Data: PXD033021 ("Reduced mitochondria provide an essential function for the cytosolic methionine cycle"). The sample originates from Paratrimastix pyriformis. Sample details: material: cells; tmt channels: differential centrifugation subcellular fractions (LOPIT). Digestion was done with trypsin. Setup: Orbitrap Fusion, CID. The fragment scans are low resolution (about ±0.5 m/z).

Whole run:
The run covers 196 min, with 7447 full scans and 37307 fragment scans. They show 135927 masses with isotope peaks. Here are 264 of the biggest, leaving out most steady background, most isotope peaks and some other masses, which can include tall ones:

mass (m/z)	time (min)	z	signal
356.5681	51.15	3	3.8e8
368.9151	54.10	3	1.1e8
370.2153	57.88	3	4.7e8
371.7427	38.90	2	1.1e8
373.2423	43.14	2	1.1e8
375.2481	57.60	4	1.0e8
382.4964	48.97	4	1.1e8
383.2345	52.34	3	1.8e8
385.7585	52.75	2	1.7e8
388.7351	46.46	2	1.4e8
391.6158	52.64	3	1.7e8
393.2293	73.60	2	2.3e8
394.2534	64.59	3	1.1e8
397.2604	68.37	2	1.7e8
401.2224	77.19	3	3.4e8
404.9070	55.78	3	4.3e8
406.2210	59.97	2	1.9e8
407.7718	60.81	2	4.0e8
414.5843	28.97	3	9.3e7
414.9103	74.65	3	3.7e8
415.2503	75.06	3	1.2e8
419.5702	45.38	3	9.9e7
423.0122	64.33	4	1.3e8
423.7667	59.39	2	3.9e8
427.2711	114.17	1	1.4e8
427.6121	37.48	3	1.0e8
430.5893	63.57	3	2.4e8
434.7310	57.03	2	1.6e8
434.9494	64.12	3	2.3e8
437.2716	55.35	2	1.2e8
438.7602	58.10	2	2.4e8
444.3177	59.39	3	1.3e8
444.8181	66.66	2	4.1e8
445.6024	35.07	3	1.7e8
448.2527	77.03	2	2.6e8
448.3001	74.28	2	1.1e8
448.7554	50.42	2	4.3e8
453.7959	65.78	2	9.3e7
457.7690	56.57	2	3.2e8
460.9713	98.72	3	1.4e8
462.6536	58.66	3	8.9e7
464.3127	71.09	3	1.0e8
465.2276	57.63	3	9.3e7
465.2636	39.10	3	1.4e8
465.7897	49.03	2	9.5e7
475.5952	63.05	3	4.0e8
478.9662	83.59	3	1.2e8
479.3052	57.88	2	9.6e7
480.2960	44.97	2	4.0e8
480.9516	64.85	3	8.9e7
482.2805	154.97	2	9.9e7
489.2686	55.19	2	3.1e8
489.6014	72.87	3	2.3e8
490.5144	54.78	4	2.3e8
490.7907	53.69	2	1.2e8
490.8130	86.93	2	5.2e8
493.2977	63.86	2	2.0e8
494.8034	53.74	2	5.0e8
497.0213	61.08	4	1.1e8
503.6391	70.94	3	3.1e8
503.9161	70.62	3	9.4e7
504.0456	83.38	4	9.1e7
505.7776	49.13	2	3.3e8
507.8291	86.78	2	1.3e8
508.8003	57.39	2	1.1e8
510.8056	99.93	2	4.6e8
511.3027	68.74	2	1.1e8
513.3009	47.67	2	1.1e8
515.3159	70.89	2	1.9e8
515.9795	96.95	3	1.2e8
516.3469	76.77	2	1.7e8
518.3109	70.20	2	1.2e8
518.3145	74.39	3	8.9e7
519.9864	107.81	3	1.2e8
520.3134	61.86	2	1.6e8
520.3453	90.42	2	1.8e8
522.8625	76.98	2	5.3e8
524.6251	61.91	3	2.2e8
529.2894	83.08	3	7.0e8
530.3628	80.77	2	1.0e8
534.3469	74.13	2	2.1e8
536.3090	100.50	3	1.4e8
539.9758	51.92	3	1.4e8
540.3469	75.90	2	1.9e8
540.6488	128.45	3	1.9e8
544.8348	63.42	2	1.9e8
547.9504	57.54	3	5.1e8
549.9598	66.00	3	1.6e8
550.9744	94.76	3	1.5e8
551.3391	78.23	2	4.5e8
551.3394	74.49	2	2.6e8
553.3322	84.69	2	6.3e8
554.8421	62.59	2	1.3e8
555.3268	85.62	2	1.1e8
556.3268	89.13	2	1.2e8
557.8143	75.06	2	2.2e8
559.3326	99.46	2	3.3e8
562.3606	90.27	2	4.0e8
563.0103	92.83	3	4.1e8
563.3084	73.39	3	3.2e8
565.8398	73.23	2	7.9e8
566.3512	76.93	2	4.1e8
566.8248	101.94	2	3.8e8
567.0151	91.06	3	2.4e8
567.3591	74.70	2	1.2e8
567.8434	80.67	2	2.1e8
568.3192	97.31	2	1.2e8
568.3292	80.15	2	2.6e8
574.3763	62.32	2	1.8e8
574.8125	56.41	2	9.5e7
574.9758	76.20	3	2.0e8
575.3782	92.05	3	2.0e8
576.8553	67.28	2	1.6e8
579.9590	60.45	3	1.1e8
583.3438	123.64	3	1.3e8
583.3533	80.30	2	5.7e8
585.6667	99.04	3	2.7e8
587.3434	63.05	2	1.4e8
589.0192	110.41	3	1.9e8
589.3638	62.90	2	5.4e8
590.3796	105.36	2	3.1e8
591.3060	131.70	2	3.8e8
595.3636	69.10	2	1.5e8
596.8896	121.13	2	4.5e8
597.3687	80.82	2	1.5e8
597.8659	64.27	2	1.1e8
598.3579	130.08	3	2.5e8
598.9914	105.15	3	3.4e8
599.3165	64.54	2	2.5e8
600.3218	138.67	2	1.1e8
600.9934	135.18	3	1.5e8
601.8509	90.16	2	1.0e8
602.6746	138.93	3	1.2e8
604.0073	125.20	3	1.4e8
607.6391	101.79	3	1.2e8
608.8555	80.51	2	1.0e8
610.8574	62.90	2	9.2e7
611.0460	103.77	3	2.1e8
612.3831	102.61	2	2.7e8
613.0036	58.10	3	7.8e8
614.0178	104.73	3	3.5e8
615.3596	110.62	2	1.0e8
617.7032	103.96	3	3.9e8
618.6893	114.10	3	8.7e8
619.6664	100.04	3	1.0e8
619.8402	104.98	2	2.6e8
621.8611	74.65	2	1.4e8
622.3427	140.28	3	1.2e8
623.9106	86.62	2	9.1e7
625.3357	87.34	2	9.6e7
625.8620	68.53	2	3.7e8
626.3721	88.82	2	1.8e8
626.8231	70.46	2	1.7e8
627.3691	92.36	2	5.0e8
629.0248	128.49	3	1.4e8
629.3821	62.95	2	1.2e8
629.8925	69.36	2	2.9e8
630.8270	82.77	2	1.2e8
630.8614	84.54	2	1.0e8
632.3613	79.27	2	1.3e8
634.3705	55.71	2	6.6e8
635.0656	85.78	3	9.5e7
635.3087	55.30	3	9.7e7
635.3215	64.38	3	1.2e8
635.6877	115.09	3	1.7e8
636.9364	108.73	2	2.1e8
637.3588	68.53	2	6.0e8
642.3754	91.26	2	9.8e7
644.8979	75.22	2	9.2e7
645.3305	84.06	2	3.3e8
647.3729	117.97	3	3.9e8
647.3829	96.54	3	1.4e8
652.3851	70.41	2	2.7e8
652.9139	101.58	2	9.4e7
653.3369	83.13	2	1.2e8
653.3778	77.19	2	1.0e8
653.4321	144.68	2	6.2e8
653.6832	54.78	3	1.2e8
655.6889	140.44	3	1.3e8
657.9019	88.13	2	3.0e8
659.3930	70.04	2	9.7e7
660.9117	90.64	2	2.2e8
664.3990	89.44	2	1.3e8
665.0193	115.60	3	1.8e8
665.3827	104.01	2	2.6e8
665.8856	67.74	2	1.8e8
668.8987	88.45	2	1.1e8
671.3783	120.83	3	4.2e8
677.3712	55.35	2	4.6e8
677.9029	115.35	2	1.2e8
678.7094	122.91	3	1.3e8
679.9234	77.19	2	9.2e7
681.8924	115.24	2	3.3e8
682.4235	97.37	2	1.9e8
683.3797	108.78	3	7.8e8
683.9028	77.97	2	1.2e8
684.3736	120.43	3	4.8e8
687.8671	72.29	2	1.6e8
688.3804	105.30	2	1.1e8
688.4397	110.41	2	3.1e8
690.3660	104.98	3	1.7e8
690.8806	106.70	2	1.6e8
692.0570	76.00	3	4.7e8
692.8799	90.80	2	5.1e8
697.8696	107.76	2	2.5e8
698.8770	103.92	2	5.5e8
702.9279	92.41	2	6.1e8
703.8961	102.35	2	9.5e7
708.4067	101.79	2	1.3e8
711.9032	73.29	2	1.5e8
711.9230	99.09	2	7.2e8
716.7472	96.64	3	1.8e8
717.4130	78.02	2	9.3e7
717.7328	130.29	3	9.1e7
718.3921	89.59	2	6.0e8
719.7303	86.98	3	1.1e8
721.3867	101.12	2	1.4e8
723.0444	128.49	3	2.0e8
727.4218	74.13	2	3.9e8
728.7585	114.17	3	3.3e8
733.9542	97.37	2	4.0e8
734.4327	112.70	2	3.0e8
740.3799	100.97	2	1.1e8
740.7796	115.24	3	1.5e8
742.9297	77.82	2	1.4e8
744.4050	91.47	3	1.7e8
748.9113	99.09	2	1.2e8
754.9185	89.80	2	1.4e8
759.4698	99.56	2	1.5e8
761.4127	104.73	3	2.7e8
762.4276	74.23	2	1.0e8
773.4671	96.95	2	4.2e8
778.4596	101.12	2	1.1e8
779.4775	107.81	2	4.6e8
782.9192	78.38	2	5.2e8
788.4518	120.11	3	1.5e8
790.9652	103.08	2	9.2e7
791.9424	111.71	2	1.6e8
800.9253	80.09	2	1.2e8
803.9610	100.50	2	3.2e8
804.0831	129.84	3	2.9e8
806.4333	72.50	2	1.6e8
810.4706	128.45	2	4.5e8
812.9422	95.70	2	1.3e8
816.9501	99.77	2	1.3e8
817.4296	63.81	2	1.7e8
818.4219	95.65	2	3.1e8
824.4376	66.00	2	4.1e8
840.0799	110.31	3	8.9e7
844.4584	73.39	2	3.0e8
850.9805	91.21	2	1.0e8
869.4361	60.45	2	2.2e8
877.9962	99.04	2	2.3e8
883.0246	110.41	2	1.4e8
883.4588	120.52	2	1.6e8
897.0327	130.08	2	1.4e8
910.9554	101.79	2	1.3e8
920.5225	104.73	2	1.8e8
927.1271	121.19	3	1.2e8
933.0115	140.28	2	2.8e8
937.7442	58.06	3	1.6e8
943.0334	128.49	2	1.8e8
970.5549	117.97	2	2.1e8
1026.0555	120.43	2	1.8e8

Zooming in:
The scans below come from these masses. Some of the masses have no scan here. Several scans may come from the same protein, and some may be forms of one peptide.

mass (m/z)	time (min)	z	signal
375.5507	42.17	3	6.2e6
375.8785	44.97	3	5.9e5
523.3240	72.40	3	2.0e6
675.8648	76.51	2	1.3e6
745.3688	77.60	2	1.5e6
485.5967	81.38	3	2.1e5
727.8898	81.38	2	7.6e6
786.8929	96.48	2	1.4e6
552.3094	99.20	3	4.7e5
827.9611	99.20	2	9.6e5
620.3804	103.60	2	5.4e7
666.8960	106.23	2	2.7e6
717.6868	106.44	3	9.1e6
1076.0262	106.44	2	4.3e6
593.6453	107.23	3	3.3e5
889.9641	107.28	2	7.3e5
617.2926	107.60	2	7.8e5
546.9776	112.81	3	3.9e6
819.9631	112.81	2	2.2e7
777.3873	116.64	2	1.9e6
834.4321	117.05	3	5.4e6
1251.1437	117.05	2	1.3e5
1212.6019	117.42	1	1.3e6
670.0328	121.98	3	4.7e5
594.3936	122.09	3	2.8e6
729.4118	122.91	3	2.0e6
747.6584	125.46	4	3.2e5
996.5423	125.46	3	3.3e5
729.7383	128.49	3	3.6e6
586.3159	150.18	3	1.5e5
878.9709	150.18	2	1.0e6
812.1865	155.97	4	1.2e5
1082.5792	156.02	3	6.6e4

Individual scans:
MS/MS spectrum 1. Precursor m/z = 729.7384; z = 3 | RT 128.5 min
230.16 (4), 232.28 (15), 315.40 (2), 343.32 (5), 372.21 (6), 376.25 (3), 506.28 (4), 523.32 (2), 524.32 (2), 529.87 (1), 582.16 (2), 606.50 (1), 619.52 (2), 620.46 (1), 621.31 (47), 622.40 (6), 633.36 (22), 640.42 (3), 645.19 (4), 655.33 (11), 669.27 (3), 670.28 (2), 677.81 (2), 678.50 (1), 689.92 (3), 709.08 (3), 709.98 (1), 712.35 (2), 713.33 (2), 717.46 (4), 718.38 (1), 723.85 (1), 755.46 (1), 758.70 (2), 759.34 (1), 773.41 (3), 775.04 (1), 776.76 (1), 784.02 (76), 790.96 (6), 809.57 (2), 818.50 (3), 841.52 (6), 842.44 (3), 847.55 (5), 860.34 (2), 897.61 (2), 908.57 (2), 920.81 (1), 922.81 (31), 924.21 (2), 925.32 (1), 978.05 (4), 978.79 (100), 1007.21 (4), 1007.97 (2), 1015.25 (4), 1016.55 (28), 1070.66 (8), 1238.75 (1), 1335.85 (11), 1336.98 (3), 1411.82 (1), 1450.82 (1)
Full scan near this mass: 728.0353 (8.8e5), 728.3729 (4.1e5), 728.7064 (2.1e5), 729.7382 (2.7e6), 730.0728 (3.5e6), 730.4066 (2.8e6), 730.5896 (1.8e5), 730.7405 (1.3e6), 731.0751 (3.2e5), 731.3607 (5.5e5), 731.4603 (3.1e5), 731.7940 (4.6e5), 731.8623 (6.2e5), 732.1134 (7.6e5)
Annotation: 232.28 (y2) | 640.42 (y9++) | 689.92 (y10++) | 784.02 (y12++) | 841.52 (y13++) | 343.32 (b1) | 506.28 (b2) | 621.31 (b3) | 633.36 (b7++) | 717.46 (b9++) | 790.96 (b10++) | 847.55 (b11++) | 978.79 (b13++) | 1007.21 (b14++) | 922.81 (y14++ or y8) | 622.40 (b3 iso1)
Proposed sequence: (+229.16)-IYN(+0.98)GMVK(+229.16)PAFIFDGR (99%)

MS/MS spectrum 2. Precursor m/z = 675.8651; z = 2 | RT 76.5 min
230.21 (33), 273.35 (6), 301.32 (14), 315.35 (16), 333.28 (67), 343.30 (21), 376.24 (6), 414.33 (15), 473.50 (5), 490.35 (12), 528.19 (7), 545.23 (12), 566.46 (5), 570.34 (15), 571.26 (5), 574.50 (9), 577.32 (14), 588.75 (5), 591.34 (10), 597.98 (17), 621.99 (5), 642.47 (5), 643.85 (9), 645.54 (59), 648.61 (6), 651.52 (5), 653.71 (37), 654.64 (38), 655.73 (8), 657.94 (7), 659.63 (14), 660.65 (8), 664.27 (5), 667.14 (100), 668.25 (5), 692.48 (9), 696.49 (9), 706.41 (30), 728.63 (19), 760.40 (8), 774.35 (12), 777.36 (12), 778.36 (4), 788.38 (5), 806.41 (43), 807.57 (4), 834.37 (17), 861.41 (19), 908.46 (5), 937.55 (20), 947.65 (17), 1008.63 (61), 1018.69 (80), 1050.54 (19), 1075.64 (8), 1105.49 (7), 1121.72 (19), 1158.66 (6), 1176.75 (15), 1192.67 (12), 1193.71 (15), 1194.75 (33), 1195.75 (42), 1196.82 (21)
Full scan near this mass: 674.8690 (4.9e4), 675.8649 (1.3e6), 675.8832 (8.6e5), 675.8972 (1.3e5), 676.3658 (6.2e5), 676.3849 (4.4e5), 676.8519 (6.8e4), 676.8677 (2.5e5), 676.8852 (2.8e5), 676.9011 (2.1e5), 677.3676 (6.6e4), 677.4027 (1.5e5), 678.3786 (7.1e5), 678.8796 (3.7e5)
Annotation: 333.28 (y3) | 545.23 (y5) | 273.35 (y5++) | 760.40 (y7) | 861.41 (y8) | 1008.63 (y9) | 343.30 (b1) | 490.35 (b2) | 591.34 (b3) | 692.48 (b4) | 806.41 (b5) | 1018.69 (b7) | 1105.49 (b8) | 1176.75 (b9) | 528.19 (y5-NH3) | 642.47 (y6-NH3) | 788.38 (b5-H2O) | 1158.66 (b9-H2O) | 315.35 (a1) | 667.14 (prec-H2O++) | 807.57 (b5 iso1)
Proposed sequence: (+229.16)-IFTTNPDSAR (99%)

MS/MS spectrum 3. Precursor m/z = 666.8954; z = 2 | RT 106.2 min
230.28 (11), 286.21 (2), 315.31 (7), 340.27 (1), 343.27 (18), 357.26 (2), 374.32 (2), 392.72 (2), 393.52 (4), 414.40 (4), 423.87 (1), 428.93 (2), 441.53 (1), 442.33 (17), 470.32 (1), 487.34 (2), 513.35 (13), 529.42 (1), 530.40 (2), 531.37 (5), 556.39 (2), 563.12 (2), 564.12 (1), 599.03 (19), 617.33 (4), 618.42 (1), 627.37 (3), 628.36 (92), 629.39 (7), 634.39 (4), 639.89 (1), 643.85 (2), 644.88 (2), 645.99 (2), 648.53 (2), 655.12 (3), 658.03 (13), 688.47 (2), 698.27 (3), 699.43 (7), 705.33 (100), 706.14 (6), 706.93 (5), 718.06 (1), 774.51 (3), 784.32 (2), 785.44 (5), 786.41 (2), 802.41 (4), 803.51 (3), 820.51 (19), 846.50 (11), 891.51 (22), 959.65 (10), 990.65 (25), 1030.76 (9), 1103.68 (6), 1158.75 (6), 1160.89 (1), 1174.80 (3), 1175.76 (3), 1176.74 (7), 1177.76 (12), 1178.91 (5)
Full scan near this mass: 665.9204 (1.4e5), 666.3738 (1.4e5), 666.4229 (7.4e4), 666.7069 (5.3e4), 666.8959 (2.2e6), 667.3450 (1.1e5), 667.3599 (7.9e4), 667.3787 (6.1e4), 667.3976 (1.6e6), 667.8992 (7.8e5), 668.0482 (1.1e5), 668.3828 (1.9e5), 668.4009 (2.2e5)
Annotation: 374.32 (y3) | 487.34 (y4) | 634.39 (y5) | 705.33 (y6) | 820.51 (y7) | 891.51 (y8) | 990.65 (y9) | 343.27 (b1) | 442.33 (b2) | 513.35 (b3) | 628.36 (b4) | 699.43 (b5) | 846.50 (b6) | 959.65 (b7) | 1030.76 (b8) | 1158.75 (b9) | 286.21 (y2-NH3) | 357.26 (y3-NH3) | 617.33 (y5-NH3) | 802.41 (y7-H2O) | 315.31 (a1) | 414.40 (a2) | 658.03 (prec-H2O++) | 618.42 (y5-NH3 iso1) | 629.39 (b4 iso1) | 706.14 (y6 iso1)
Proposed sequence: (+229.16)-LVAN(+0.98)AFLAQR (99%)

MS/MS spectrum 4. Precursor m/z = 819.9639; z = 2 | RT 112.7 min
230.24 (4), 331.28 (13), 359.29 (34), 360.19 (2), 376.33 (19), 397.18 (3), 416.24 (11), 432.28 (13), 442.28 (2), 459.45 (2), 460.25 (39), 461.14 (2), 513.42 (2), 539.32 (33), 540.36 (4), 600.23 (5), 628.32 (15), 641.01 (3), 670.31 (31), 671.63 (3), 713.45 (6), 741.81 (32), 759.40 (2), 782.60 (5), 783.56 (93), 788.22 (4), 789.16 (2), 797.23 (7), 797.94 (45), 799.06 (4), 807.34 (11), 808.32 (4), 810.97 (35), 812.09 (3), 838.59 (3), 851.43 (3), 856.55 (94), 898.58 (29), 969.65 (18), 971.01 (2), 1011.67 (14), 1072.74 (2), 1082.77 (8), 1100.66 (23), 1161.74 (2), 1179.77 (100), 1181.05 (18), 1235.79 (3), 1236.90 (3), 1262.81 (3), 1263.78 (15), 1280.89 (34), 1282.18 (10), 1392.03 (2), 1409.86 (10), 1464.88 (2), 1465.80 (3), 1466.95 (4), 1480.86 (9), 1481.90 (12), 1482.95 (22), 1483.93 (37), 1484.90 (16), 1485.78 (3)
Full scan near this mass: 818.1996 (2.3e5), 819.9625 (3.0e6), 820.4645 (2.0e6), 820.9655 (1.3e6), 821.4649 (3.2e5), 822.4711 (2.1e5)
Annotation: 376.33 (y1) | 670.31 (y3) | 783.56 (y4) | 898.58 (y5) | 1011.67 (y6) | 1179.77 (y8) | 1280.89 (y9) | 641.01 (y9++) | 359.29 (b1) | 460.25 (b2) | 628.32 (b4) | 856.55 (b6) | 969.65 (b7) | 1100.66 (b8) | 1263.78 (b9) | 1161.74 (y8-H2O) | 1262.81 (y9-H2O) | 442.28 (b2-H2O) | 838.59 (b6-H2O) | 331.28 (a1) | 432.28 (a2) | 713.45 (a5) | 1235.79 (a9) | 539.32 (y2 or b3-H2O) | 810.97 (prec-H2O++) | 360.19 (b1 iso1) | 461.14 (b2 iso1)
Proposed sequence: (+229.16)-ETPALDIMYK(+229.16) (99%)

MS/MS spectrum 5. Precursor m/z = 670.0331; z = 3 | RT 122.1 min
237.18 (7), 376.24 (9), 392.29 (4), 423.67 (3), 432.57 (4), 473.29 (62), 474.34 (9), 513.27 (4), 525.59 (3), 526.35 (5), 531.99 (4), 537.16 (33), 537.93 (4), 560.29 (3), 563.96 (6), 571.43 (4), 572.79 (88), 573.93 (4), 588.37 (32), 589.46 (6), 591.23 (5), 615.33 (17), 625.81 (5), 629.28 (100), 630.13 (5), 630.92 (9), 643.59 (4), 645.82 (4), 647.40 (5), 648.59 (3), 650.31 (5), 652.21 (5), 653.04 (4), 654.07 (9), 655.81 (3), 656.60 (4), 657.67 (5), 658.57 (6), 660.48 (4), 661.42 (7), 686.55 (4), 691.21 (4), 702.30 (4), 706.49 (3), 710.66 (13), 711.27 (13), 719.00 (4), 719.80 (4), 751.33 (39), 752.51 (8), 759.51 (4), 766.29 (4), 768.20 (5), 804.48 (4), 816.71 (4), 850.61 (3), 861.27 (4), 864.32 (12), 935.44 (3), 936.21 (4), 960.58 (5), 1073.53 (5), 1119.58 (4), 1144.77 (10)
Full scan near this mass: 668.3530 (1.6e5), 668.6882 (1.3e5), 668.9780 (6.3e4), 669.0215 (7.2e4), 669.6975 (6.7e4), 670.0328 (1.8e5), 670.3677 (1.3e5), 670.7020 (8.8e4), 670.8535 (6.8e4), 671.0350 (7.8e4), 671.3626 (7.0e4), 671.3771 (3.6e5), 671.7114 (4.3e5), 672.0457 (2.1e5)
Annotation: 376.24 (y1) | 473.29 (y2) | 588.37 (y3) | 751.33 (y4) | 864.32 (y5) | 935.44 (y6) | 710.66 (y11++) | 960.58 (b7) | 1073.53 (b8) | 537.16 (b8++) | 572.79 (b9++) | 629.28 (b10++) | 711.27 (b11++) | 1144.77 (b9 or y8-H2O) | 752.51 (y4 iso1)
Proposed sequence: (+229.16)-MLDEGANLAIYDPK(+229.16) (99%)

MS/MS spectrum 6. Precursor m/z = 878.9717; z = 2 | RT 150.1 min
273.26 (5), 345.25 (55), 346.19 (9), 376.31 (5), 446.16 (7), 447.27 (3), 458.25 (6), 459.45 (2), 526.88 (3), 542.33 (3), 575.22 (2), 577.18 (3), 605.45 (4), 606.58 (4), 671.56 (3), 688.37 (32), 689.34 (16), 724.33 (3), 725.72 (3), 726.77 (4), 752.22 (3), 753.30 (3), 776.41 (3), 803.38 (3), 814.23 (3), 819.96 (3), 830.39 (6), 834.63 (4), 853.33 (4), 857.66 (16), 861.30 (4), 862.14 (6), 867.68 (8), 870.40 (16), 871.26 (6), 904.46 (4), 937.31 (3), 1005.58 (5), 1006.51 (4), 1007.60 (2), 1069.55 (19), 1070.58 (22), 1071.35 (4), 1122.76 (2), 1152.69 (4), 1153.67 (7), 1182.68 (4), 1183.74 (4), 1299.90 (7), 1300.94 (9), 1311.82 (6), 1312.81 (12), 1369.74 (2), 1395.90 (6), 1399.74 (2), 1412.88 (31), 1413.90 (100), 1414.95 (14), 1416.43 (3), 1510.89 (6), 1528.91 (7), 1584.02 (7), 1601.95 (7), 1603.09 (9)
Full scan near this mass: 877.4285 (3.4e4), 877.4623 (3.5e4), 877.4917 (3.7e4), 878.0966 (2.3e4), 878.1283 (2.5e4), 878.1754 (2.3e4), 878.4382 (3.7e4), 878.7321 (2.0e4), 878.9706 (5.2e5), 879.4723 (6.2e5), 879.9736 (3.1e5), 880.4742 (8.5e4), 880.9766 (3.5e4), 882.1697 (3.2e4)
Annotation: 446.16 (y4) | 575.22 (y5) | 688.37 (y6) | 803.38 (y7) | 904.46 (y8) | 1005.58 (y9) | 1152.69 (y10) | 1412.88 (y12) | 345.25 (b1) | 458.25 (b2) | 605.45 (b3) | 853.33 (b5) | 1069.55 (b7) | 1182.68 (b8) | 447.27 (y4 iso1) | 689.34 (y6 iso1) | 1006.51 (y9 iso1) | 1183.74 (b8 iso1)
Proposed sequence: (+229.16)-N(+0.98)LFFTTDLESAIR (99%)

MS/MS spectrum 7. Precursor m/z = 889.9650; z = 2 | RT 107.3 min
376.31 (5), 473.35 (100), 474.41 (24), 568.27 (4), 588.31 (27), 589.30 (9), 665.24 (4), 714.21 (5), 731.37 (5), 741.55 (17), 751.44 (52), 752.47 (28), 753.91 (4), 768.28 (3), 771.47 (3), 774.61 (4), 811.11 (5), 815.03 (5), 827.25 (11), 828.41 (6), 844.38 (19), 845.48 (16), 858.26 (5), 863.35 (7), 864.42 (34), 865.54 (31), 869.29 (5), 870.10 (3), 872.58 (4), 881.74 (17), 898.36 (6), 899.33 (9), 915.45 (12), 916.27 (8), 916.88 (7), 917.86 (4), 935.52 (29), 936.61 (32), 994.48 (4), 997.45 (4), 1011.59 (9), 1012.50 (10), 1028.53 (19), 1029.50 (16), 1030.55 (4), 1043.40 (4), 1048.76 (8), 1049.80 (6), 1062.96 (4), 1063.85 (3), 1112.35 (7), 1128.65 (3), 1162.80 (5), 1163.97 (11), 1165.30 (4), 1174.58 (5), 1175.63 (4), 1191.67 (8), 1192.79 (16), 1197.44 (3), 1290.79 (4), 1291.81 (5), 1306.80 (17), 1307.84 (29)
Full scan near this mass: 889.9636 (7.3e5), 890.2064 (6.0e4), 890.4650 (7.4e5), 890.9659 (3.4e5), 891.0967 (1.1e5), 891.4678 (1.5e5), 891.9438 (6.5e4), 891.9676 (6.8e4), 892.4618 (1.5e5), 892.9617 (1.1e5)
Compared with scan 5, this peptide measures about 229.16 Da lighter. The peaks in common include scan 5's y1, y2, y3, y4, y5 and y6. Moved by the same mass: that scan's b7 to 731.37, b8 to 844.38.
Annotation: 376.31 (y1) | 473.35 (y2) | 588.31 (y3) | 751.44 (y4) | 864.42 (y5) | 935.52 (y6) | 1048.76 (y7) | 1162.80 (y8) | 1290.79 (y10) | 731.37 (b7) | 844.38 (b8) | 915.45 (b9) | 1028.53 (b10) | 1191.67 (b11) | 714.21 (b7-NH3) | 898.36 (b9-NH3) | 1011.59 (b10-NH3) | 1174.58 (b11-NH3) | 881.74 (prec-NH3++) | 474.41 (y2 iso1) | 752.47 (y4 iso1) | 916.27 (b9 iso1) | 1049.80 (y7 iso1) | 1175.63 (b11-NH3 iso1)
Proposed sequence: MLDEGANLAIYDPK(+229.16) (99%)

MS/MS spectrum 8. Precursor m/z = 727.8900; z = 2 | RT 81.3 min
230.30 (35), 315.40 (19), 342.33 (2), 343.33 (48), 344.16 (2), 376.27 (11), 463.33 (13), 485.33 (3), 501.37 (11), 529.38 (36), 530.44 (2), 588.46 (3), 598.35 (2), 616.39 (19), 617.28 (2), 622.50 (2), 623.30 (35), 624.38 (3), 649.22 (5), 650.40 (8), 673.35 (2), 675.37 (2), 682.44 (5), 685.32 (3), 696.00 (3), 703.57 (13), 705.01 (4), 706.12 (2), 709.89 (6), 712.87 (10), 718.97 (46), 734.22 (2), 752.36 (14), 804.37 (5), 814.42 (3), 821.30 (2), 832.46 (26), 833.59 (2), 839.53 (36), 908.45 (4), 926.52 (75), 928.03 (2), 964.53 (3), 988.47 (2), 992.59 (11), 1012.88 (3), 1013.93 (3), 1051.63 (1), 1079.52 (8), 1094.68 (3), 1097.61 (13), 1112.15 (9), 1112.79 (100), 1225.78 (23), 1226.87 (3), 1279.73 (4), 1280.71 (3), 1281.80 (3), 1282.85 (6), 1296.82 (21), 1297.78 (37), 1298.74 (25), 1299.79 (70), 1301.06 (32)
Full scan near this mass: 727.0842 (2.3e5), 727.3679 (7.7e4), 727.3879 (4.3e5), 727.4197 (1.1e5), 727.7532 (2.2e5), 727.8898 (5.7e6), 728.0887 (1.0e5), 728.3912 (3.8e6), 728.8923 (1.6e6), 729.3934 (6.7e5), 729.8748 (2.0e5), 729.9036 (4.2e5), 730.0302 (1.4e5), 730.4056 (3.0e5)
Annotation: 376.27 (y1) | 463.33 (y2) | 623.30 (y3) | 752.36 (y4) | 839.53 (y5) | 926.52 (y6) | 1112.79 (y7) | 343.33 (b1) | 529.38 (b2) | 616.39 (b3) | 703.57 (b4) | 832.46 (b5) | 992.59 (b6) | 1079.52 (b7) | 908.45 (y6-H2O) | 1094.68 (y7-H2O) | 598.35 (b3-H2O) | 814.42 (b5-H2O) | 315.40 (a1) | 501.37 (a2) | 588.46 (a3) | 675.37 (a4) | 964.53 (a6) | 718.97 (prec-H2O++) | 530.44 (b2 iso1) | 617.28 (b3 iso1) | 624.38 (y3 iso1) | 833.59 (b5 iso1)
Proposed sequence: (+229.16)-LWSSEC(+57.02)SK(+229.16) (99%)

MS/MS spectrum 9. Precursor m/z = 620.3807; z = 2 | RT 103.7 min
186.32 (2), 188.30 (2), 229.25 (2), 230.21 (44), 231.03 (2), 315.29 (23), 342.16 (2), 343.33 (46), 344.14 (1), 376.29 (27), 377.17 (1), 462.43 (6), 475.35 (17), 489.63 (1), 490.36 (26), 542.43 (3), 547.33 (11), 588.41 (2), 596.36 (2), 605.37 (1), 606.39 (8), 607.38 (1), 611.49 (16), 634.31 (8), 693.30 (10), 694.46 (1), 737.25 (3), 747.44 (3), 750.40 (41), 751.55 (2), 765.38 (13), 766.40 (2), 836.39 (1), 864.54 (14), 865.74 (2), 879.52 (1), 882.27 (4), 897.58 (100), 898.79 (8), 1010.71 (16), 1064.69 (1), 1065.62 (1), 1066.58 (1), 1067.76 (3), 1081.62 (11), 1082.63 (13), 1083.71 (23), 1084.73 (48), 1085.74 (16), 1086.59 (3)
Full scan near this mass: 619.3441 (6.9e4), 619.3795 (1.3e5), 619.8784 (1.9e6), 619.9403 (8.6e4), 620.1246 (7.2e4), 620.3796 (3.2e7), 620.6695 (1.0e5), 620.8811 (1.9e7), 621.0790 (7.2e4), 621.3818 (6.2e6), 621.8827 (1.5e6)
Annotation: 376.29 (y1) | 475.35 (y2) | 606.39 (y3) | 693.30 (y4) | 750.40 (y5) | 897.58 (y6) | 343.33 (b1) | 490.36 (b2) | 547.33 (b3) | 634.31 (b4) | 765.38 (b5) | 864.54 (b6) | 588.41 (y3-H2O) | 879.52 (y6-H2O) | 747.44 (b5-H2O) | 315.29 (a1) | 462.43 (a2) | 611.49 (prec-H2O++) | 377.17 (y1 iso1) | 607.38 (y3 iso1) | 694.46 (y4 iso1) | 751.55 (y5 iso1) | 766.40 (b5 iso1)
Proposed sequence: (+229.16)-IFGSMVK(+229.16) (99%)

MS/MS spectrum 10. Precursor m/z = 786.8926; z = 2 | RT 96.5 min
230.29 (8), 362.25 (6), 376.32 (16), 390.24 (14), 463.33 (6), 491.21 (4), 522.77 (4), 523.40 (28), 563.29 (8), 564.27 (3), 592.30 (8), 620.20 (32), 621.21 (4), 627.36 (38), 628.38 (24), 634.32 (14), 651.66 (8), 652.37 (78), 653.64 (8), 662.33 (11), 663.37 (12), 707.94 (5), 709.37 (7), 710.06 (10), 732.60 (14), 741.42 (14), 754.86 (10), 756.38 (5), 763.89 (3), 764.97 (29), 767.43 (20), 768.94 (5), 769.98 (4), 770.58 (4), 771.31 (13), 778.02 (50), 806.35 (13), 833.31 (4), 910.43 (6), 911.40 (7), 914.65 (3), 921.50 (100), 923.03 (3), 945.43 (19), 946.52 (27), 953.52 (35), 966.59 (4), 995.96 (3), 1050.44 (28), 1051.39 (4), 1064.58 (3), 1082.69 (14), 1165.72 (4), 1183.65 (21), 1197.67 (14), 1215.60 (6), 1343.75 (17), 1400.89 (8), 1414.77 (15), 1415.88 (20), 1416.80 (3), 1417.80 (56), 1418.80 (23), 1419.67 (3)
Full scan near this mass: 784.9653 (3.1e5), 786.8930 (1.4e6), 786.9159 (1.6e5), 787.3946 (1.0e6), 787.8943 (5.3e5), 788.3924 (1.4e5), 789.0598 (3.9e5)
Annotation: 376.32 (y1) | 523.40 (y2) | 652.37 (y3) | 767.43 (y4) | 953.52 (y5) | 1082.69 (y6) | 1183.65 (y7) | 390.24 (b1) | 491.21 (b2) | 620.20 (b3) | 806.35 (b4) | 921.50 (b5) | 1050.44 (b6) | 1197.67 (b7) | 634.32 (y3-H2O) | 1064.58 (y6-H2O) | 1165.72 (y7-H2O) | 362.25 (a1) | 463.33 (a2) | 778.02 (prec-H2O++) | 621.21 (b3 iso1) | 1051.39 (b6 iso1)
Proposed sequence: (+229.16)-C(+57.02)TEWDEFK(+229.16) (99%)

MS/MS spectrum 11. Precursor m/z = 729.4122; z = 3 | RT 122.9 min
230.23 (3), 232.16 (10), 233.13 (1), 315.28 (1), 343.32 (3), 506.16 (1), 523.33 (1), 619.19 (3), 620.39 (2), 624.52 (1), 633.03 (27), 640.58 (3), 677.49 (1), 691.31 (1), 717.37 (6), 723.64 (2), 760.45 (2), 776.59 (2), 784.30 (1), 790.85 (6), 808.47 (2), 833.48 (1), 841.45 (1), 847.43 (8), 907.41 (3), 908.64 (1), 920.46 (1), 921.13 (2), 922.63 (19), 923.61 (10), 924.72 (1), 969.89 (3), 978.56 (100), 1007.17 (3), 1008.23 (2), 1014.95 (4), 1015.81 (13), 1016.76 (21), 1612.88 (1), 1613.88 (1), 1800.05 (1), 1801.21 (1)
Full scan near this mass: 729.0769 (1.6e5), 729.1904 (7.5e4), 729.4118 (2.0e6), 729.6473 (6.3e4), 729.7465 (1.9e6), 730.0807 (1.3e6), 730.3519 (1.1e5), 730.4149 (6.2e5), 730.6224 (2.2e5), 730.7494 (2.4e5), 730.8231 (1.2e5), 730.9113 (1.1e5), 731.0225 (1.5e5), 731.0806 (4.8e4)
Against scan 1, the neutral mass is about 0.98 Da lighter. Shared peaks include scan 1's b1, b7++, b9++, b10++, b11++, y2 and y9++.
Annotation: 232.16 (y2) | 640.58 (y9++) | 343.32 (b1) | 677.49 (b4) | 808.47 (b5) | 907.41 (b6) | 633.03 (b7++) | 717.37 (b9++) | 790.85 (b10++) | 847.43 (b11++) | 922.63 (y14++ or y8) | 723.64 (prec-H2O+++)
Proposed sequence: (+229.16)-IYNGMVK(+229.16)PAFIFDGR (99%)

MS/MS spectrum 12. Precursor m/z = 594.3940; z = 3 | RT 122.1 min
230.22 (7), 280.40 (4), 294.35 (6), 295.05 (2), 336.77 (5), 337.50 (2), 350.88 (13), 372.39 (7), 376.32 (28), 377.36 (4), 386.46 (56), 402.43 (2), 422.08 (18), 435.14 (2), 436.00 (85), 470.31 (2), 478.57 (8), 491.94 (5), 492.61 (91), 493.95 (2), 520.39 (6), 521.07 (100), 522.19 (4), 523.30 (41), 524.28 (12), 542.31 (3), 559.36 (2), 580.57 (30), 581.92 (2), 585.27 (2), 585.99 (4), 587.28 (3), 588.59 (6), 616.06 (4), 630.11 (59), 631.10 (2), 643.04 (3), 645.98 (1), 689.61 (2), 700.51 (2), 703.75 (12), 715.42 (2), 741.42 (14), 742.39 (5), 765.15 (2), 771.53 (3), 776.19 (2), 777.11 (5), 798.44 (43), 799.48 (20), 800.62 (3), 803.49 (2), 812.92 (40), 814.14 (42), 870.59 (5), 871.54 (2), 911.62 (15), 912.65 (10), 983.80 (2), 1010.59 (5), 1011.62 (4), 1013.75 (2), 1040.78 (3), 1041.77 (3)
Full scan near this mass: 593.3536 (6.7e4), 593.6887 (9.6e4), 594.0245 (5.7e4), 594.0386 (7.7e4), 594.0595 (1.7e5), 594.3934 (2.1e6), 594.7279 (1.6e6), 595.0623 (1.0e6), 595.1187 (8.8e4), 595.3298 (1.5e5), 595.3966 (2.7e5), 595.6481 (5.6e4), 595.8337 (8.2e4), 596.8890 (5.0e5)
Annotation: 376.32 (y1) | 523.30 (y2) | 741.42 (y4) | 798.44 (y5) | 911.62 (y6) | 1010.59 (y7) | 587.28 (b1) | 294.35 (b1++) | 700.51 (b2) | 350.88 (b2++) | 771.53 (b3) | 386.46 (b3++) | 870.59 (b4) | 436.00 (b4++) | 492.61 (b5++) | 1040.78 (b6) | 521.07 (b6++) | 630.11 (b8++) | 703.75 (b9++) | 559.36 (a1) | 377.36 (y1 iso1) | 524.28 (y2 iso1) | 742.39 (y4 iso1) | 799.48 (y5 iso1) | 871.54 (b4 iso1) | 912.65 (y6 iso1) | 1011.62 (y7 iso1)
Proposed sequence: (+229.16)-K(+229.16)IAVLGFAFK(+229.16) (99%)

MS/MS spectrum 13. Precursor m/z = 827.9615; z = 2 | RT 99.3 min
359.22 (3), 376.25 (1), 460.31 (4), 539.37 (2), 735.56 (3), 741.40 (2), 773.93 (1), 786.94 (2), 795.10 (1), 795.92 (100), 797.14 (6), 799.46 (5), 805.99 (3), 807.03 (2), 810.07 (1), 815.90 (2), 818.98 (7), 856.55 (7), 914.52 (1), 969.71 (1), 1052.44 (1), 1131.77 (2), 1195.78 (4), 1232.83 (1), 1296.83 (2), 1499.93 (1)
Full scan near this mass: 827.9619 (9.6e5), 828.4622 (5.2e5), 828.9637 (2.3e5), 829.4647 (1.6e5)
Relative to scan 4, the neutral mass is about 16.00 Da heavier. Shared peaks include that scan's b2, b6 and y1. Moved by the same mass: scan 4's y4 to 799.46, y8 to 1195.78.
Annotation: 376.25 (y1) | 799.46 (y4) | 1195.78 (y8) | 460.31 (b2) | 741.40 (b5) | 856.55 (b6) | 818.98 (prec-H2O++)
Proposed sequence: (+229.16)-ETPALDIM(+15.99)YK(+229.16) (99%)

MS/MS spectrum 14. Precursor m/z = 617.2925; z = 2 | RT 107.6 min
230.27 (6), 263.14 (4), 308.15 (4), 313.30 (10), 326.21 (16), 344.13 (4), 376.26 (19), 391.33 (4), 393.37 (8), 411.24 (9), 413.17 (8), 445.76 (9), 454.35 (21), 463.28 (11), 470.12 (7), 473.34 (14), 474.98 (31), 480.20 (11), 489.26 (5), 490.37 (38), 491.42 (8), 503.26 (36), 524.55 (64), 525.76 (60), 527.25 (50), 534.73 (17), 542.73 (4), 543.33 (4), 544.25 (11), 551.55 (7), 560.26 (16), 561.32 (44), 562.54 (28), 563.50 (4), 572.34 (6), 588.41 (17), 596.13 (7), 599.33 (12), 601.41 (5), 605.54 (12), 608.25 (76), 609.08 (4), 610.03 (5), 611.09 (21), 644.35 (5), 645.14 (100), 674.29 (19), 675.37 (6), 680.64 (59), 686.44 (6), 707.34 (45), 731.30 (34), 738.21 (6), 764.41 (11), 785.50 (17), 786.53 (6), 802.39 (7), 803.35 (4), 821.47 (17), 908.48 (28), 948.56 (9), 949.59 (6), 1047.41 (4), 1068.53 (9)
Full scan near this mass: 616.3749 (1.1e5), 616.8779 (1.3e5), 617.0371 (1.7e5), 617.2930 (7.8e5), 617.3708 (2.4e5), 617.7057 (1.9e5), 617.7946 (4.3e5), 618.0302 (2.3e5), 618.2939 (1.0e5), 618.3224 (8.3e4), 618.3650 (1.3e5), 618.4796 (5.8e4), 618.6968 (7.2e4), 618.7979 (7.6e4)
Annotation: 326.21 (y2) | 413.17 (y3) | 470.12 (y4) | 527.25 (y5) | 674.29 (y6) | 731.30 (y7) | 503.26 (b3) | 560.26 (b4) | 707.34 (b5) | 764.41 (b6) | 821.47 (b7) | 908.48 (b8) | 1068.53 (b9) | 308.15 (y2-H2O) | 543.33 (b4-NH3) | 376.26 (a2) | 608.25 (prec-H2O++) | 675.37 (y6 iso1)
Proposed sequence: (+229.16)-SSVGFGGSC(+57.02)F (99%)

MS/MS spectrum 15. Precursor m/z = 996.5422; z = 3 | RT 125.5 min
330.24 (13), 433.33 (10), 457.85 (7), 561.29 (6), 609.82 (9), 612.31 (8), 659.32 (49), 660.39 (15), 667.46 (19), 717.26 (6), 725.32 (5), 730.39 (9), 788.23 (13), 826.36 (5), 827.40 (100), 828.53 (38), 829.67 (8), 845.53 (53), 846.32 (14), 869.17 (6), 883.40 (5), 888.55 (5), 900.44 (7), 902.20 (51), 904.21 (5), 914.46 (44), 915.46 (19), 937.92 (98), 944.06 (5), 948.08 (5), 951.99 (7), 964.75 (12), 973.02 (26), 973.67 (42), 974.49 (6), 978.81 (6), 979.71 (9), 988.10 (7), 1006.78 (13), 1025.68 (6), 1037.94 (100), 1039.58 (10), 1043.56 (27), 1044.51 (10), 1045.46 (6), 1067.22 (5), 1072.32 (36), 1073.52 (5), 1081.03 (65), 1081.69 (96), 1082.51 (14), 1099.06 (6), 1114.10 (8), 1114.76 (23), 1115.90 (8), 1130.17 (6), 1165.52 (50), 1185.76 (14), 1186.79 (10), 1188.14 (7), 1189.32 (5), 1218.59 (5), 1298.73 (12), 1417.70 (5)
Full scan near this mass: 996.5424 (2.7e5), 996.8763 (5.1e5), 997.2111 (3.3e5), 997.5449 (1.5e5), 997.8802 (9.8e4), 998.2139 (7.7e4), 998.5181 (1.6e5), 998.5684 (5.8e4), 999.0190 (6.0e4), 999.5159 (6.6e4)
Annotation: 433.33 (y2) | 659.32 (y4) | 330.24 (y4++) | 730.39 (y5) | 827.40 (y6) | 914.46 (y7) | 457.85 (y7++) | 1043.56 (y8) | 1114.76 (y9) | 1185.76 (y10) | 1298.73 (y11) | 612.31 (b3) | 725.32 (b4) | 1006.78 (b7) | 1218.59 (b9) | 609.82 (b9++) | 667.46 (b10++) | 788.23 (b13++) | 845.53 (b14++) | 902.20 (b15++) | 937.92 (b16++) | 973.02 (b17++) | 1037.94 (b18++) | 1081.03 (b19++) | 1165.52 (b21++) | 1025.68 (y8-H2O) | 1072.32 (b19-H2O++) | 660.39 (y4 iso1) | 828.53 (y6 iso1) | 915.46 (y7 iso1) | 1044.51 (y8 iso1) | 1115.90 (y9 iso1) | 1186.79 (y10 iso1)
Proposed sequence: (+229.16)-RPELPALPDDVAADLAAESPAPEGK(+229.16) (99%)

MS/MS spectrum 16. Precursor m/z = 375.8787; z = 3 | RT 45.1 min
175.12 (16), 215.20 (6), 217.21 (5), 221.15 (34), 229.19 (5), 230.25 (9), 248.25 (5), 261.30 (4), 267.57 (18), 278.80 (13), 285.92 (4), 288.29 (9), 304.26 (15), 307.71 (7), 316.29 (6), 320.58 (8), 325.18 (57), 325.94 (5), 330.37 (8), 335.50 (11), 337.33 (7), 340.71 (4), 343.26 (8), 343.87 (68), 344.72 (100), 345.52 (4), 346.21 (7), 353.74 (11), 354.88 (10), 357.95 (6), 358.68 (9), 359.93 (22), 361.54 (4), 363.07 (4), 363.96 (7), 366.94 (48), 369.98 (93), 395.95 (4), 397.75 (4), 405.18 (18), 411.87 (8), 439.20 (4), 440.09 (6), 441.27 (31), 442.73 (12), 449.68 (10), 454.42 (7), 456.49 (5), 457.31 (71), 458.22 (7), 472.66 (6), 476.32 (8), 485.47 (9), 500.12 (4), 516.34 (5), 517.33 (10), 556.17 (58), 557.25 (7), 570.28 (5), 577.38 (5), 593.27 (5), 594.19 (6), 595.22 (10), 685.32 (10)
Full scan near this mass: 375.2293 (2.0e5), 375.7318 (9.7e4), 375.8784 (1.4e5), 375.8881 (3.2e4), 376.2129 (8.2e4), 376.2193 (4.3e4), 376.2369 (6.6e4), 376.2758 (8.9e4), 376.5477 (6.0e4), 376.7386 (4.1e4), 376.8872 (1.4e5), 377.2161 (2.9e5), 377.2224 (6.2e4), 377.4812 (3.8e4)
Annotation: 175.12 (y1) | 304.26 (y2) | 441.27 (y3) | 221.15 (y3++) | 556.17 (y4) | 278.80 (y4++) | 335.50 (y5++) | 457.31 (b2) | 570.28 (b3) | 685.32 (b4) | 411.87 (b5++) | 476.32 (b6++) | 316.29 (a1) | 369.98 (prec-H2O+++) | 458.22 (b2 iso1) | 557.25 (y4 iso1)
Proposed sequence: (+229.16)-NLLDHQ(+0.98)R (50%); else (+229.16)-NILDHQ(+0.98)R (50%)
These differ only by I and L, which have the same mass.

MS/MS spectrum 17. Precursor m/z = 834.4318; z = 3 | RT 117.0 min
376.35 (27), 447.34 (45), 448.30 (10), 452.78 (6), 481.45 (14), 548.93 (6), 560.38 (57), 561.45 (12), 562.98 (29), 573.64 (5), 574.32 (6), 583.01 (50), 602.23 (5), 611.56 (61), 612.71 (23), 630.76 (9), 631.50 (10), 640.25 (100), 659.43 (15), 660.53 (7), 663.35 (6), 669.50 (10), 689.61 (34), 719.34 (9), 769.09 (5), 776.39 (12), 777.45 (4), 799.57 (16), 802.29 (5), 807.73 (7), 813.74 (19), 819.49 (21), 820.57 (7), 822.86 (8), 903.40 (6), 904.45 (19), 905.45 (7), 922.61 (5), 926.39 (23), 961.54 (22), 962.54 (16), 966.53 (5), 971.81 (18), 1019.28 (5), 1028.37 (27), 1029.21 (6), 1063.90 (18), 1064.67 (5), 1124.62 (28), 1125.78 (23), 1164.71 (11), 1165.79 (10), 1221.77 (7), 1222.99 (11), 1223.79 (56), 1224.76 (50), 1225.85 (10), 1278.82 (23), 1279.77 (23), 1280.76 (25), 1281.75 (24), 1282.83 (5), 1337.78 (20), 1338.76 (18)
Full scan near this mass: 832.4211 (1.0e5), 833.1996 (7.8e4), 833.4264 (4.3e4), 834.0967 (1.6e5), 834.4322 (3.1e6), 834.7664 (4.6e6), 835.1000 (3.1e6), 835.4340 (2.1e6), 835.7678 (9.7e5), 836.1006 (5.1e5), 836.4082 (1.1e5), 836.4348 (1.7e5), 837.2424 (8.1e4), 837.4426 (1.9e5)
Annotation: 376.35 (y1) | 447.34 (y2) | 560.38 (y3) | 659.43 (y4) | 819.49 (y5) | 966.53 (y6) | 1164.71 (y8) | 583.01 (y8++) | 1221.77 (y9) | 611.56 (y9++) | 1278.82 (y10) | 640.25 (y10++) | 689.61 (y11++) | 799.57 (y13++) | 663.35 (b3) | 776.39 (b4) | 904.45 (b6) | 961.54 (b7) | 1124.62 (b8) | 1223.79 (b9) | 1280.76 (b10) | 1337.78 (b11) | 669.50 (b11++) | 971.81 (b16++) | 1028.37 (b17++) | 1063.90 (b18++) | 1019.28 (b17-H2O++) | 448.30 (y2 iso1) | 561.45 (y3 iso1) | 777.45 (b4 iso1) | 820.57 (y5 iso1) | 905.45 (b6 iso1) | 962.54 (b7 iso1) | 1125.78 (b8 iso1) | 1165.79 (y8 iso1) | 1224.76 (b9 iso1) | 1279.77 (y10 iso1) | 1281.75 (b10 iso1) | 1338.76 (b11 iso1)
Proposed sequence: (+229.16)-IC(+57.02)C(+57.02)LGAGYVGGPTM(+15.99)C(+57.02)VIAK(+229.16) (99%)

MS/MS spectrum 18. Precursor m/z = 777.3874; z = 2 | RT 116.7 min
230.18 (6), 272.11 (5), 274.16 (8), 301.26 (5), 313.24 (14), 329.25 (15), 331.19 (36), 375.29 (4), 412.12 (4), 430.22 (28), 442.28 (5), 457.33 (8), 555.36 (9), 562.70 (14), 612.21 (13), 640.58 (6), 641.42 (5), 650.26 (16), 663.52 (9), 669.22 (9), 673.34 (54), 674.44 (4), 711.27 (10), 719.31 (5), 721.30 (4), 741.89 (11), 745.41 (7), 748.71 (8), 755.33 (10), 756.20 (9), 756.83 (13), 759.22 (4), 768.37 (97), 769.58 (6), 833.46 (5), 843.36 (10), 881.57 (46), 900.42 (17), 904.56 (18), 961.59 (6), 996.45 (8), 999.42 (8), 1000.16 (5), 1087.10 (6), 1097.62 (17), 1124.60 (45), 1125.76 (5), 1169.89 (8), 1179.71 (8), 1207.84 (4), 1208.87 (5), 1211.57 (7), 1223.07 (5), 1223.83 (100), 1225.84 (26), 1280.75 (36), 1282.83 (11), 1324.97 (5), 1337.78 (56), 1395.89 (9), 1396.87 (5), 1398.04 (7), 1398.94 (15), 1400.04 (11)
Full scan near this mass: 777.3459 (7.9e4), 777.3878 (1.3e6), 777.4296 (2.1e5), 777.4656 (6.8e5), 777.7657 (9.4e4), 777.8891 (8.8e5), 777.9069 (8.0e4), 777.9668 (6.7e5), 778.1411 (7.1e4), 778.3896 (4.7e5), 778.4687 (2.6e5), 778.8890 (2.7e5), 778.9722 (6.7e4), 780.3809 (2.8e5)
Against scan 17, the neutral mass is about 947.51 Da lighter. Recurring here: scan 17's b3, b6, b7, b8, b9, b10 and b11. Shifted by that mass: scan 17's y9 to 274.16 (y3 here), y10 to 331.19 (y4 here).
Annotation: 274.16 (y3) | 331.19 (y4) | 430.22 (y5) | 650.26 (y7) | 721.30 (y8) | 1211.57 (y12) | 663.52 (b3) | 833.46 (b5) | 904.56 (b6) | 961.59 (b7) | 1124.60 (b8) | 1223.83 (b9) | 1280.75 (b10) | 1337.78 (b11) | 313.24 (y4-H2O) | 768.37 (prec-H2O++) | 1125.76 (b8 iso1)
Proposed sequence: (+229.16)-IC(+57.02)C(+57.02)LGAGYVGGPT (99%)

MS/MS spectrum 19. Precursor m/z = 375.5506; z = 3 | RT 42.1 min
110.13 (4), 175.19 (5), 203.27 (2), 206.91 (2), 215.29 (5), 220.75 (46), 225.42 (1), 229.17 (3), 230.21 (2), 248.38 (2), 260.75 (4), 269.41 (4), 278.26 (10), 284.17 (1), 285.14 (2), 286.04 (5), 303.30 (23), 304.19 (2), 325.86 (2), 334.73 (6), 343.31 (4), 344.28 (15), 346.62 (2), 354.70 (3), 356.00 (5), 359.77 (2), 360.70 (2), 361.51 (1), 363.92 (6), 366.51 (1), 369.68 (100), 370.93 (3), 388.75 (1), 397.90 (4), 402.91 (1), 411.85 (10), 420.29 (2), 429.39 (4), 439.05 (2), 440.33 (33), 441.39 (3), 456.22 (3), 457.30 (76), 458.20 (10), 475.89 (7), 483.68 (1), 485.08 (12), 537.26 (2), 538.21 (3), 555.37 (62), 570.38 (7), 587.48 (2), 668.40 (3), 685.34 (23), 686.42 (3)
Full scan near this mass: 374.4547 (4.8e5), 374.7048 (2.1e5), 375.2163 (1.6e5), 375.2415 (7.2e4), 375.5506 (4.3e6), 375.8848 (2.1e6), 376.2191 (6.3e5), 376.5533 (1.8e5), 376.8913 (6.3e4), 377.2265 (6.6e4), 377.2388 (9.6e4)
Annotation: 175.19 (y1) | 303.30 (y2) | 440.33 (y3) | 220.75 (y3++) | 555.37 (y4) | 278.26 (y4++) | 668.40 (y5) | 344.28 (b1) | 457.30 (b2) | 570.38 (b3) | 685.34 (b4) | 343.31 (b4++) | 411.85 (b5++) | 475.89 (b6++) | 537.26 (y4-H2O) | 429.39 (a2) | 369.68 (prec-H2O+++) | 110.13 (Imm-H) | 441.39 (y3 iso1) | 458.20 (b2 iso1) | 686.42 (b4 iso1)
Proposed sequence: (+229.16)-NLLDHQR (50%); else (+229.16)-NILDHQR (50%)
These differ only by I and L, which have the same mass.

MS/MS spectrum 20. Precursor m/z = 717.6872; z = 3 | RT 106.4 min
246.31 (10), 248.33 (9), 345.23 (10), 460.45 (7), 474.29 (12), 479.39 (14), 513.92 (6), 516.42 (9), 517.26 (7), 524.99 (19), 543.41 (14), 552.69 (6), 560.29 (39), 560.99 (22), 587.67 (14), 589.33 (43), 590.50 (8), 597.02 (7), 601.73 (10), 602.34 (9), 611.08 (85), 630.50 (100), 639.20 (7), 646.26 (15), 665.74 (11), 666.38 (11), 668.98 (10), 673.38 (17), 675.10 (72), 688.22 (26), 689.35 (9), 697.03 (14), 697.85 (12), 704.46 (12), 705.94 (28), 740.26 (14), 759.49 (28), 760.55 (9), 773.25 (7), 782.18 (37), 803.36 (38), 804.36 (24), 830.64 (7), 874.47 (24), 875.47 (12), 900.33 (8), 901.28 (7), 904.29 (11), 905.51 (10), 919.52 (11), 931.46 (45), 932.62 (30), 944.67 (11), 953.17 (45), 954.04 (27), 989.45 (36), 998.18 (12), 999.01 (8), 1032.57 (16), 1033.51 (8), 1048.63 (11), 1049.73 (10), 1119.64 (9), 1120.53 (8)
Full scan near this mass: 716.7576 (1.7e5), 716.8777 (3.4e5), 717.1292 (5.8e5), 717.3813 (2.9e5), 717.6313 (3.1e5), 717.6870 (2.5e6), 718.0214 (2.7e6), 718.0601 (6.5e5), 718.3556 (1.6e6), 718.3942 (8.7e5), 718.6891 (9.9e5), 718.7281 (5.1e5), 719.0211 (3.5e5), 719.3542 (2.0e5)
Annotation: 246.31 (y2) | 345.23 (y3) | 474.29 (y4) | 589.33 (y5) | 803.36 (y7) | 874.47 (y8) | 931.46 (y9) | 1032.57 (y10) | 697.03 (y13++) | 646.26 (b4) | 759.49 (b5) | 919.52 (b6) | 460.45 (b6++) | 1048.63 (b7) | 1119.64 (b8) | 611.08 (b9++) | 639.20 (b10++) | 675.10 (b11++) | 782.18 (b13++) | 989.45 (b17++) | 543.41 (y11-H2O++) | 630.50 (b10-H2O++) | 830.64 (b14-H2O++) | 944.67 (b16-H2O++) | 590.50 (y5 iso1) | 760.55 (b5 iso1) | 804.36 (y7 iso1) | 875.47 (y8 iso1) | 932.62 (y9 iso1) | 1033.51 (y10 iso1) | 1120.53 (b8 iso1)
Proposed sequence: (+229.16)-SISELC(+57.02)EATGADVDEVAR (99%)

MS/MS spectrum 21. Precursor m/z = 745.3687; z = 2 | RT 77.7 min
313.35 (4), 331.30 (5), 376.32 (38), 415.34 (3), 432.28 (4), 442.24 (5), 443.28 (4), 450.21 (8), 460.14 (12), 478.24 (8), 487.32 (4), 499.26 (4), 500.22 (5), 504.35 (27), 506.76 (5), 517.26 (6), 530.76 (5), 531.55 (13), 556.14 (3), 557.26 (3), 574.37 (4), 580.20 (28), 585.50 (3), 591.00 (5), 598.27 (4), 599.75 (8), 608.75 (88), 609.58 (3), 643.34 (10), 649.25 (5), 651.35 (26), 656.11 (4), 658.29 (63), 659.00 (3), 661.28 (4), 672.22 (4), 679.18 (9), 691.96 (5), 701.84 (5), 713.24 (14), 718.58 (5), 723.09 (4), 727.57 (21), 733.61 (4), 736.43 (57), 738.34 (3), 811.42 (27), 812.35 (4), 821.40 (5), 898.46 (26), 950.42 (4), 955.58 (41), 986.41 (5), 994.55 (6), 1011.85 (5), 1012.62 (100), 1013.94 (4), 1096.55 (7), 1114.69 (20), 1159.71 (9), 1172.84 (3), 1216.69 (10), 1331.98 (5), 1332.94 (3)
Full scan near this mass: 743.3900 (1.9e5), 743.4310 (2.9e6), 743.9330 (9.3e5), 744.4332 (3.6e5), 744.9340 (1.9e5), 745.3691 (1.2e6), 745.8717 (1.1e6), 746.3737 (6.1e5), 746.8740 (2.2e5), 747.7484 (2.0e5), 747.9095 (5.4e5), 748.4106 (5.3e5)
Annotation: 376.32 (y1) | 504.35 (y2) | 651.35 (y3) | 811.42 (y4) | 898.46 (y5) | 955.58 (y6) | 1012.62 (y7) | 506.76 (y7++) | 1159.71 (y8) | 580.20 (y8++) | 1216.69 (y9) | 608.75 (y9++) | 658.29 (y10++) | 701.84 (y11++) | 331.30 (b4) | 478.24 (b5) | 679.18 (b8) | 986.41 (b10) | 1114.69 (b11) | 487.32 (y2-NH3) | 994.55 (y7-H2O) | 599.75 (y9-H2O++) | 313.35 (b4-H2O) | 460.14 (b5-H2O) | 517.26 (b6-H2O) | 574.37 (b7-H2O) | 661.28 (b8-H2O) | 821.40 (b9-H2O) | 1096.55 (b11-H2O) | 450.21 (a5) | 736.43 (prec-H2O++) | 812.35 (y4 iso1)
Proposed sequence: SSVGFGGSC(+57.02)FQK(+229.16) (99%)

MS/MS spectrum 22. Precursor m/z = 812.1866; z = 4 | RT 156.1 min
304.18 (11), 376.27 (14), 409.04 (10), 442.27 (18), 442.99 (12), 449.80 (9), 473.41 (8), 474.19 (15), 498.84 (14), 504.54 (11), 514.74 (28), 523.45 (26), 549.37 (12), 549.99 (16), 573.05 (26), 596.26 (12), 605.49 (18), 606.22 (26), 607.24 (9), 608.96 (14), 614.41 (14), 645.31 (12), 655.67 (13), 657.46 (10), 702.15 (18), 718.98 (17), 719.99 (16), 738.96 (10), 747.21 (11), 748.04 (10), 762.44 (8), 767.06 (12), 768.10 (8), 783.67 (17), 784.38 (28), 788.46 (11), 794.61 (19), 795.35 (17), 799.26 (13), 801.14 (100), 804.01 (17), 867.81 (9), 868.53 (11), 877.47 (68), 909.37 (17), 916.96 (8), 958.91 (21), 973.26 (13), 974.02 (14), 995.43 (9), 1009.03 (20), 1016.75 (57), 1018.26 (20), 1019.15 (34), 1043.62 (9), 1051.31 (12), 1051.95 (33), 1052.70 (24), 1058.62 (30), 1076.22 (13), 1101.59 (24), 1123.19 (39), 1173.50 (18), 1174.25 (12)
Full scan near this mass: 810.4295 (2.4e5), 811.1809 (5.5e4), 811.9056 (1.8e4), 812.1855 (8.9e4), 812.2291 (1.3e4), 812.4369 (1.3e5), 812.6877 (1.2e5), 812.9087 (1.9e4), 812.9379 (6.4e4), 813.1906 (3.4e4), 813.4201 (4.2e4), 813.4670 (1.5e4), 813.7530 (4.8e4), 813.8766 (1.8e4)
Annotation: 376.27 (y1) | 877.47 (y12++) | 958.91 (y13++) | 1051.95 (y15++) | 645.31 (b4)
Proposed sequence: (+229.16)-SQSLGLTEVADYWEQVITINQHQK(+229.16) (99%)

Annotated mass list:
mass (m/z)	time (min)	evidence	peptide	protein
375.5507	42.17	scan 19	(+229.16)-NLLDHQR (I or L uncertain)	UDP-glucose 6-dehydrogenase (A0ABQ8U9G9)
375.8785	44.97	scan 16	(+229.16)-NLLDHQ(+0.98)R (I or L uncertain)	UDP-glucose 6-dehydrogenase (A0ABQ8U9G9)
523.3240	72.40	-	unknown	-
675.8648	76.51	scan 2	(+229.16)-IFTTNPDSAR	UDP-glucose 6-dehydrogenase (A0ABQ8U9G9)
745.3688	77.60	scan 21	SSVGFGGSC(+57.02)FQK(+229.16)	UDP-glucose 6-dehydrogenase (A0ABQ8U9G9)
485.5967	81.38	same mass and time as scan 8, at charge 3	(+229.16)-LWSSEC(+57.02)SK(+229.16)	UDP-glucose 6-dehydrogenase (A0ABQ8U9G9)
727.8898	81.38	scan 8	(+229.16)-LWSSEC(+57.02)SK(+229.16)	UDP-glucose 6-dehydrogenase (A0ABQ8U9G9)
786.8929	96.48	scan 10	(+229.16)-C(+57.02)TEWDEFK(+229.16)	UDP-glucose 6-dehydrogenase (A0ABQ8U9G9)
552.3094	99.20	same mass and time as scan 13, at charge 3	(+229.16)-ETPALDIM(+15.99)YK(+229.16)	a variant or close relative of UDP-glucose 6-dehydrogenase (A0ABQ8U9G9)
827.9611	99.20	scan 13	(+229.16)-ETPALDIM(+15.99)YK(+229.16)	a variant or close relative of UDP-glucose 6-dehydrogenase (A0ABQ8U9G9)
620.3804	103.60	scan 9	(+229.16)-IFGSMVK(+229.16)	UDP-glucose 6-dehydrogenase (A0ABQ8U9G9)
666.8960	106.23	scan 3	(+229.16)-LVAN(+0.98)AFLAQR	UDP-glucose 6-dehydrogenase (A0ABQ8U9G9)
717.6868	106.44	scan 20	(+229.16)-SISELC(+57.02)EATGADVDEVAR	UDP-glucose 6-dehydrogenase (A0ABQ8U9G9)
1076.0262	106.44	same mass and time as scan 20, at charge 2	(+229.16)-SISELC(+57.02)EATGADVDEVAR	UDP-glucose 6-dehydrogenase (A0ABQ8U9G9)
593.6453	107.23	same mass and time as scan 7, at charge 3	MLDEGANLAIYDPK(+229.16)	UDP-glucose 6-dehydrogenase (A0ABQ8U9G9)
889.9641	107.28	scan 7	MLDEGANLAIYDPK(+229.16)	UDP-glucose 6-dehydrogenase (A0ABQ8U9G9)
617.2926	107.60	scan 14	(+229.16)-SSVGFGGSC(+57.02)F	UDP-glucose 6-dehydrogenase (A0ABQ8U9G9)
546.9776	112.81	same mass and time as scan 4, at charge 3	(+229.16)-ETPALDIMYK(+229.16)	a variant or close relative of UDP-glucose 6-dehydrogenase (A0ABQ8U9G9)
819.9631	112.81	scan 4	(+229.16)-ETPALDIMYK(+229.16)	a variant or close relative of UDP-glucose 6-dehydrogenase (A0ABQ8U9G9)
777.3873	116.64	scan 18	(+229.16)-IC(+57.02)C(+57.02)LGAGYVGGPT	UDP-glucose 6-dehydrogenase (A0ABQ8U9G9)
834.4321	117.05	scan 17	(+229.16)-IC(+57.02)C(+57.02)LGAGYVGGPTM(+15.99)C(+57.02)VIAK(+229.16)	UDP-glucose 6-dehydrogenase (A0ABQ8U9G9)
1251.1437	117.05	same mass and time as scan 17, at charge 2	(+229.16)-IC(+57.02)C(+57.02)LGAGYVGGPTM(+15.99)C(+57.02)VIAK(+229.16)	UDP-glucose 6-dehydrogenase (A0ABQ8U9G9)
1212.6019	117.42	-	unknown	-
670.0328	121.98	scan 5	(+229.16)-MLDEGANLAIYDPK(+229.16)	UDP-glucose 6-dehydrogenase (A0ABQ8U9G9)
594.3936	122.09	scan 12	(+229.16)-K(+229.16)IAVLGFAFK(+229.16)	UDP-glucose 6-dehydrogenase (A0ABQ8U9G9)
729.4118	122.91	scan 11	(+229.16)-IYNGMVK(+229.16)PAFIFDGR	a variant or close relative of UDP-glucose 6-dehydrogenase (A0ABQ8U9G9)
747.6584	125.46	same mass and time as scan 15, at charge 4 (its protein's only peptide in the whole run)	(+229.16)-RPELPALPDDVAADLAAESPAPEGK(+229.16)	non-specific serine/threonine protein kinase (A0ABQ8UMF5) (rests on one peptide)
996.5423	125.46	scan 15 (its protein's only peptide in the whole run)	(+229.16)-RPELPALPDDVAADLAAESPAPEGK(+229.16)	non-specific serine/threonine protein kinase (A0ABQ8UMF5) (rests on one peptide)
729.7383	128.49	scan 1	(+229.16)-IYN(+0.98)GMVK(+229.16)PAFIFDGR	a variant or close relative of UDP-glucose 6-dehydrogenase (A0ABQ8U9G9)
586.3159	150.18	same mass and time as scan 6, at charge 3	(+229.16)-N(+0.98)LFFTTDLESAIR	UDP-glucose 6-dehydrogenase (A0ABQ8U9G9)
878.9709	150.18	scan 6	(+229.16)-N(+0.98)LFFTTDLESAIR	UDP-glucose 6-dehydrogenase (A0ABQ8U9G9)
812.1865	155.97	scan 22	(+229.16)-SQSLGLTEVADYWEQVITINQHQK(+229.16)	UDP-glucose 6-dehydrogenase (A0ABQ8U9G9)
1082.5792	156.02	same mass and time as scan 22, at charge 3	(+229.16)-SQSLGLTEVADYWEQVITINQHQK(+229.16)	UDP-glucose 6-dehydrogenase (A0ABQ8U9G9)

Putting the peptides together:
- Scans 1, 2, 3, 4, 5, 6, 7, 8, 9, 10, 11, 12, 13, 14, 16, 17, 18, 19, 20, 21 and 22: 17 peptides of UDP-glucose 6-dehydrogenase (PAPYR_8989, A0ABQ8U9G9) or of its close relatives.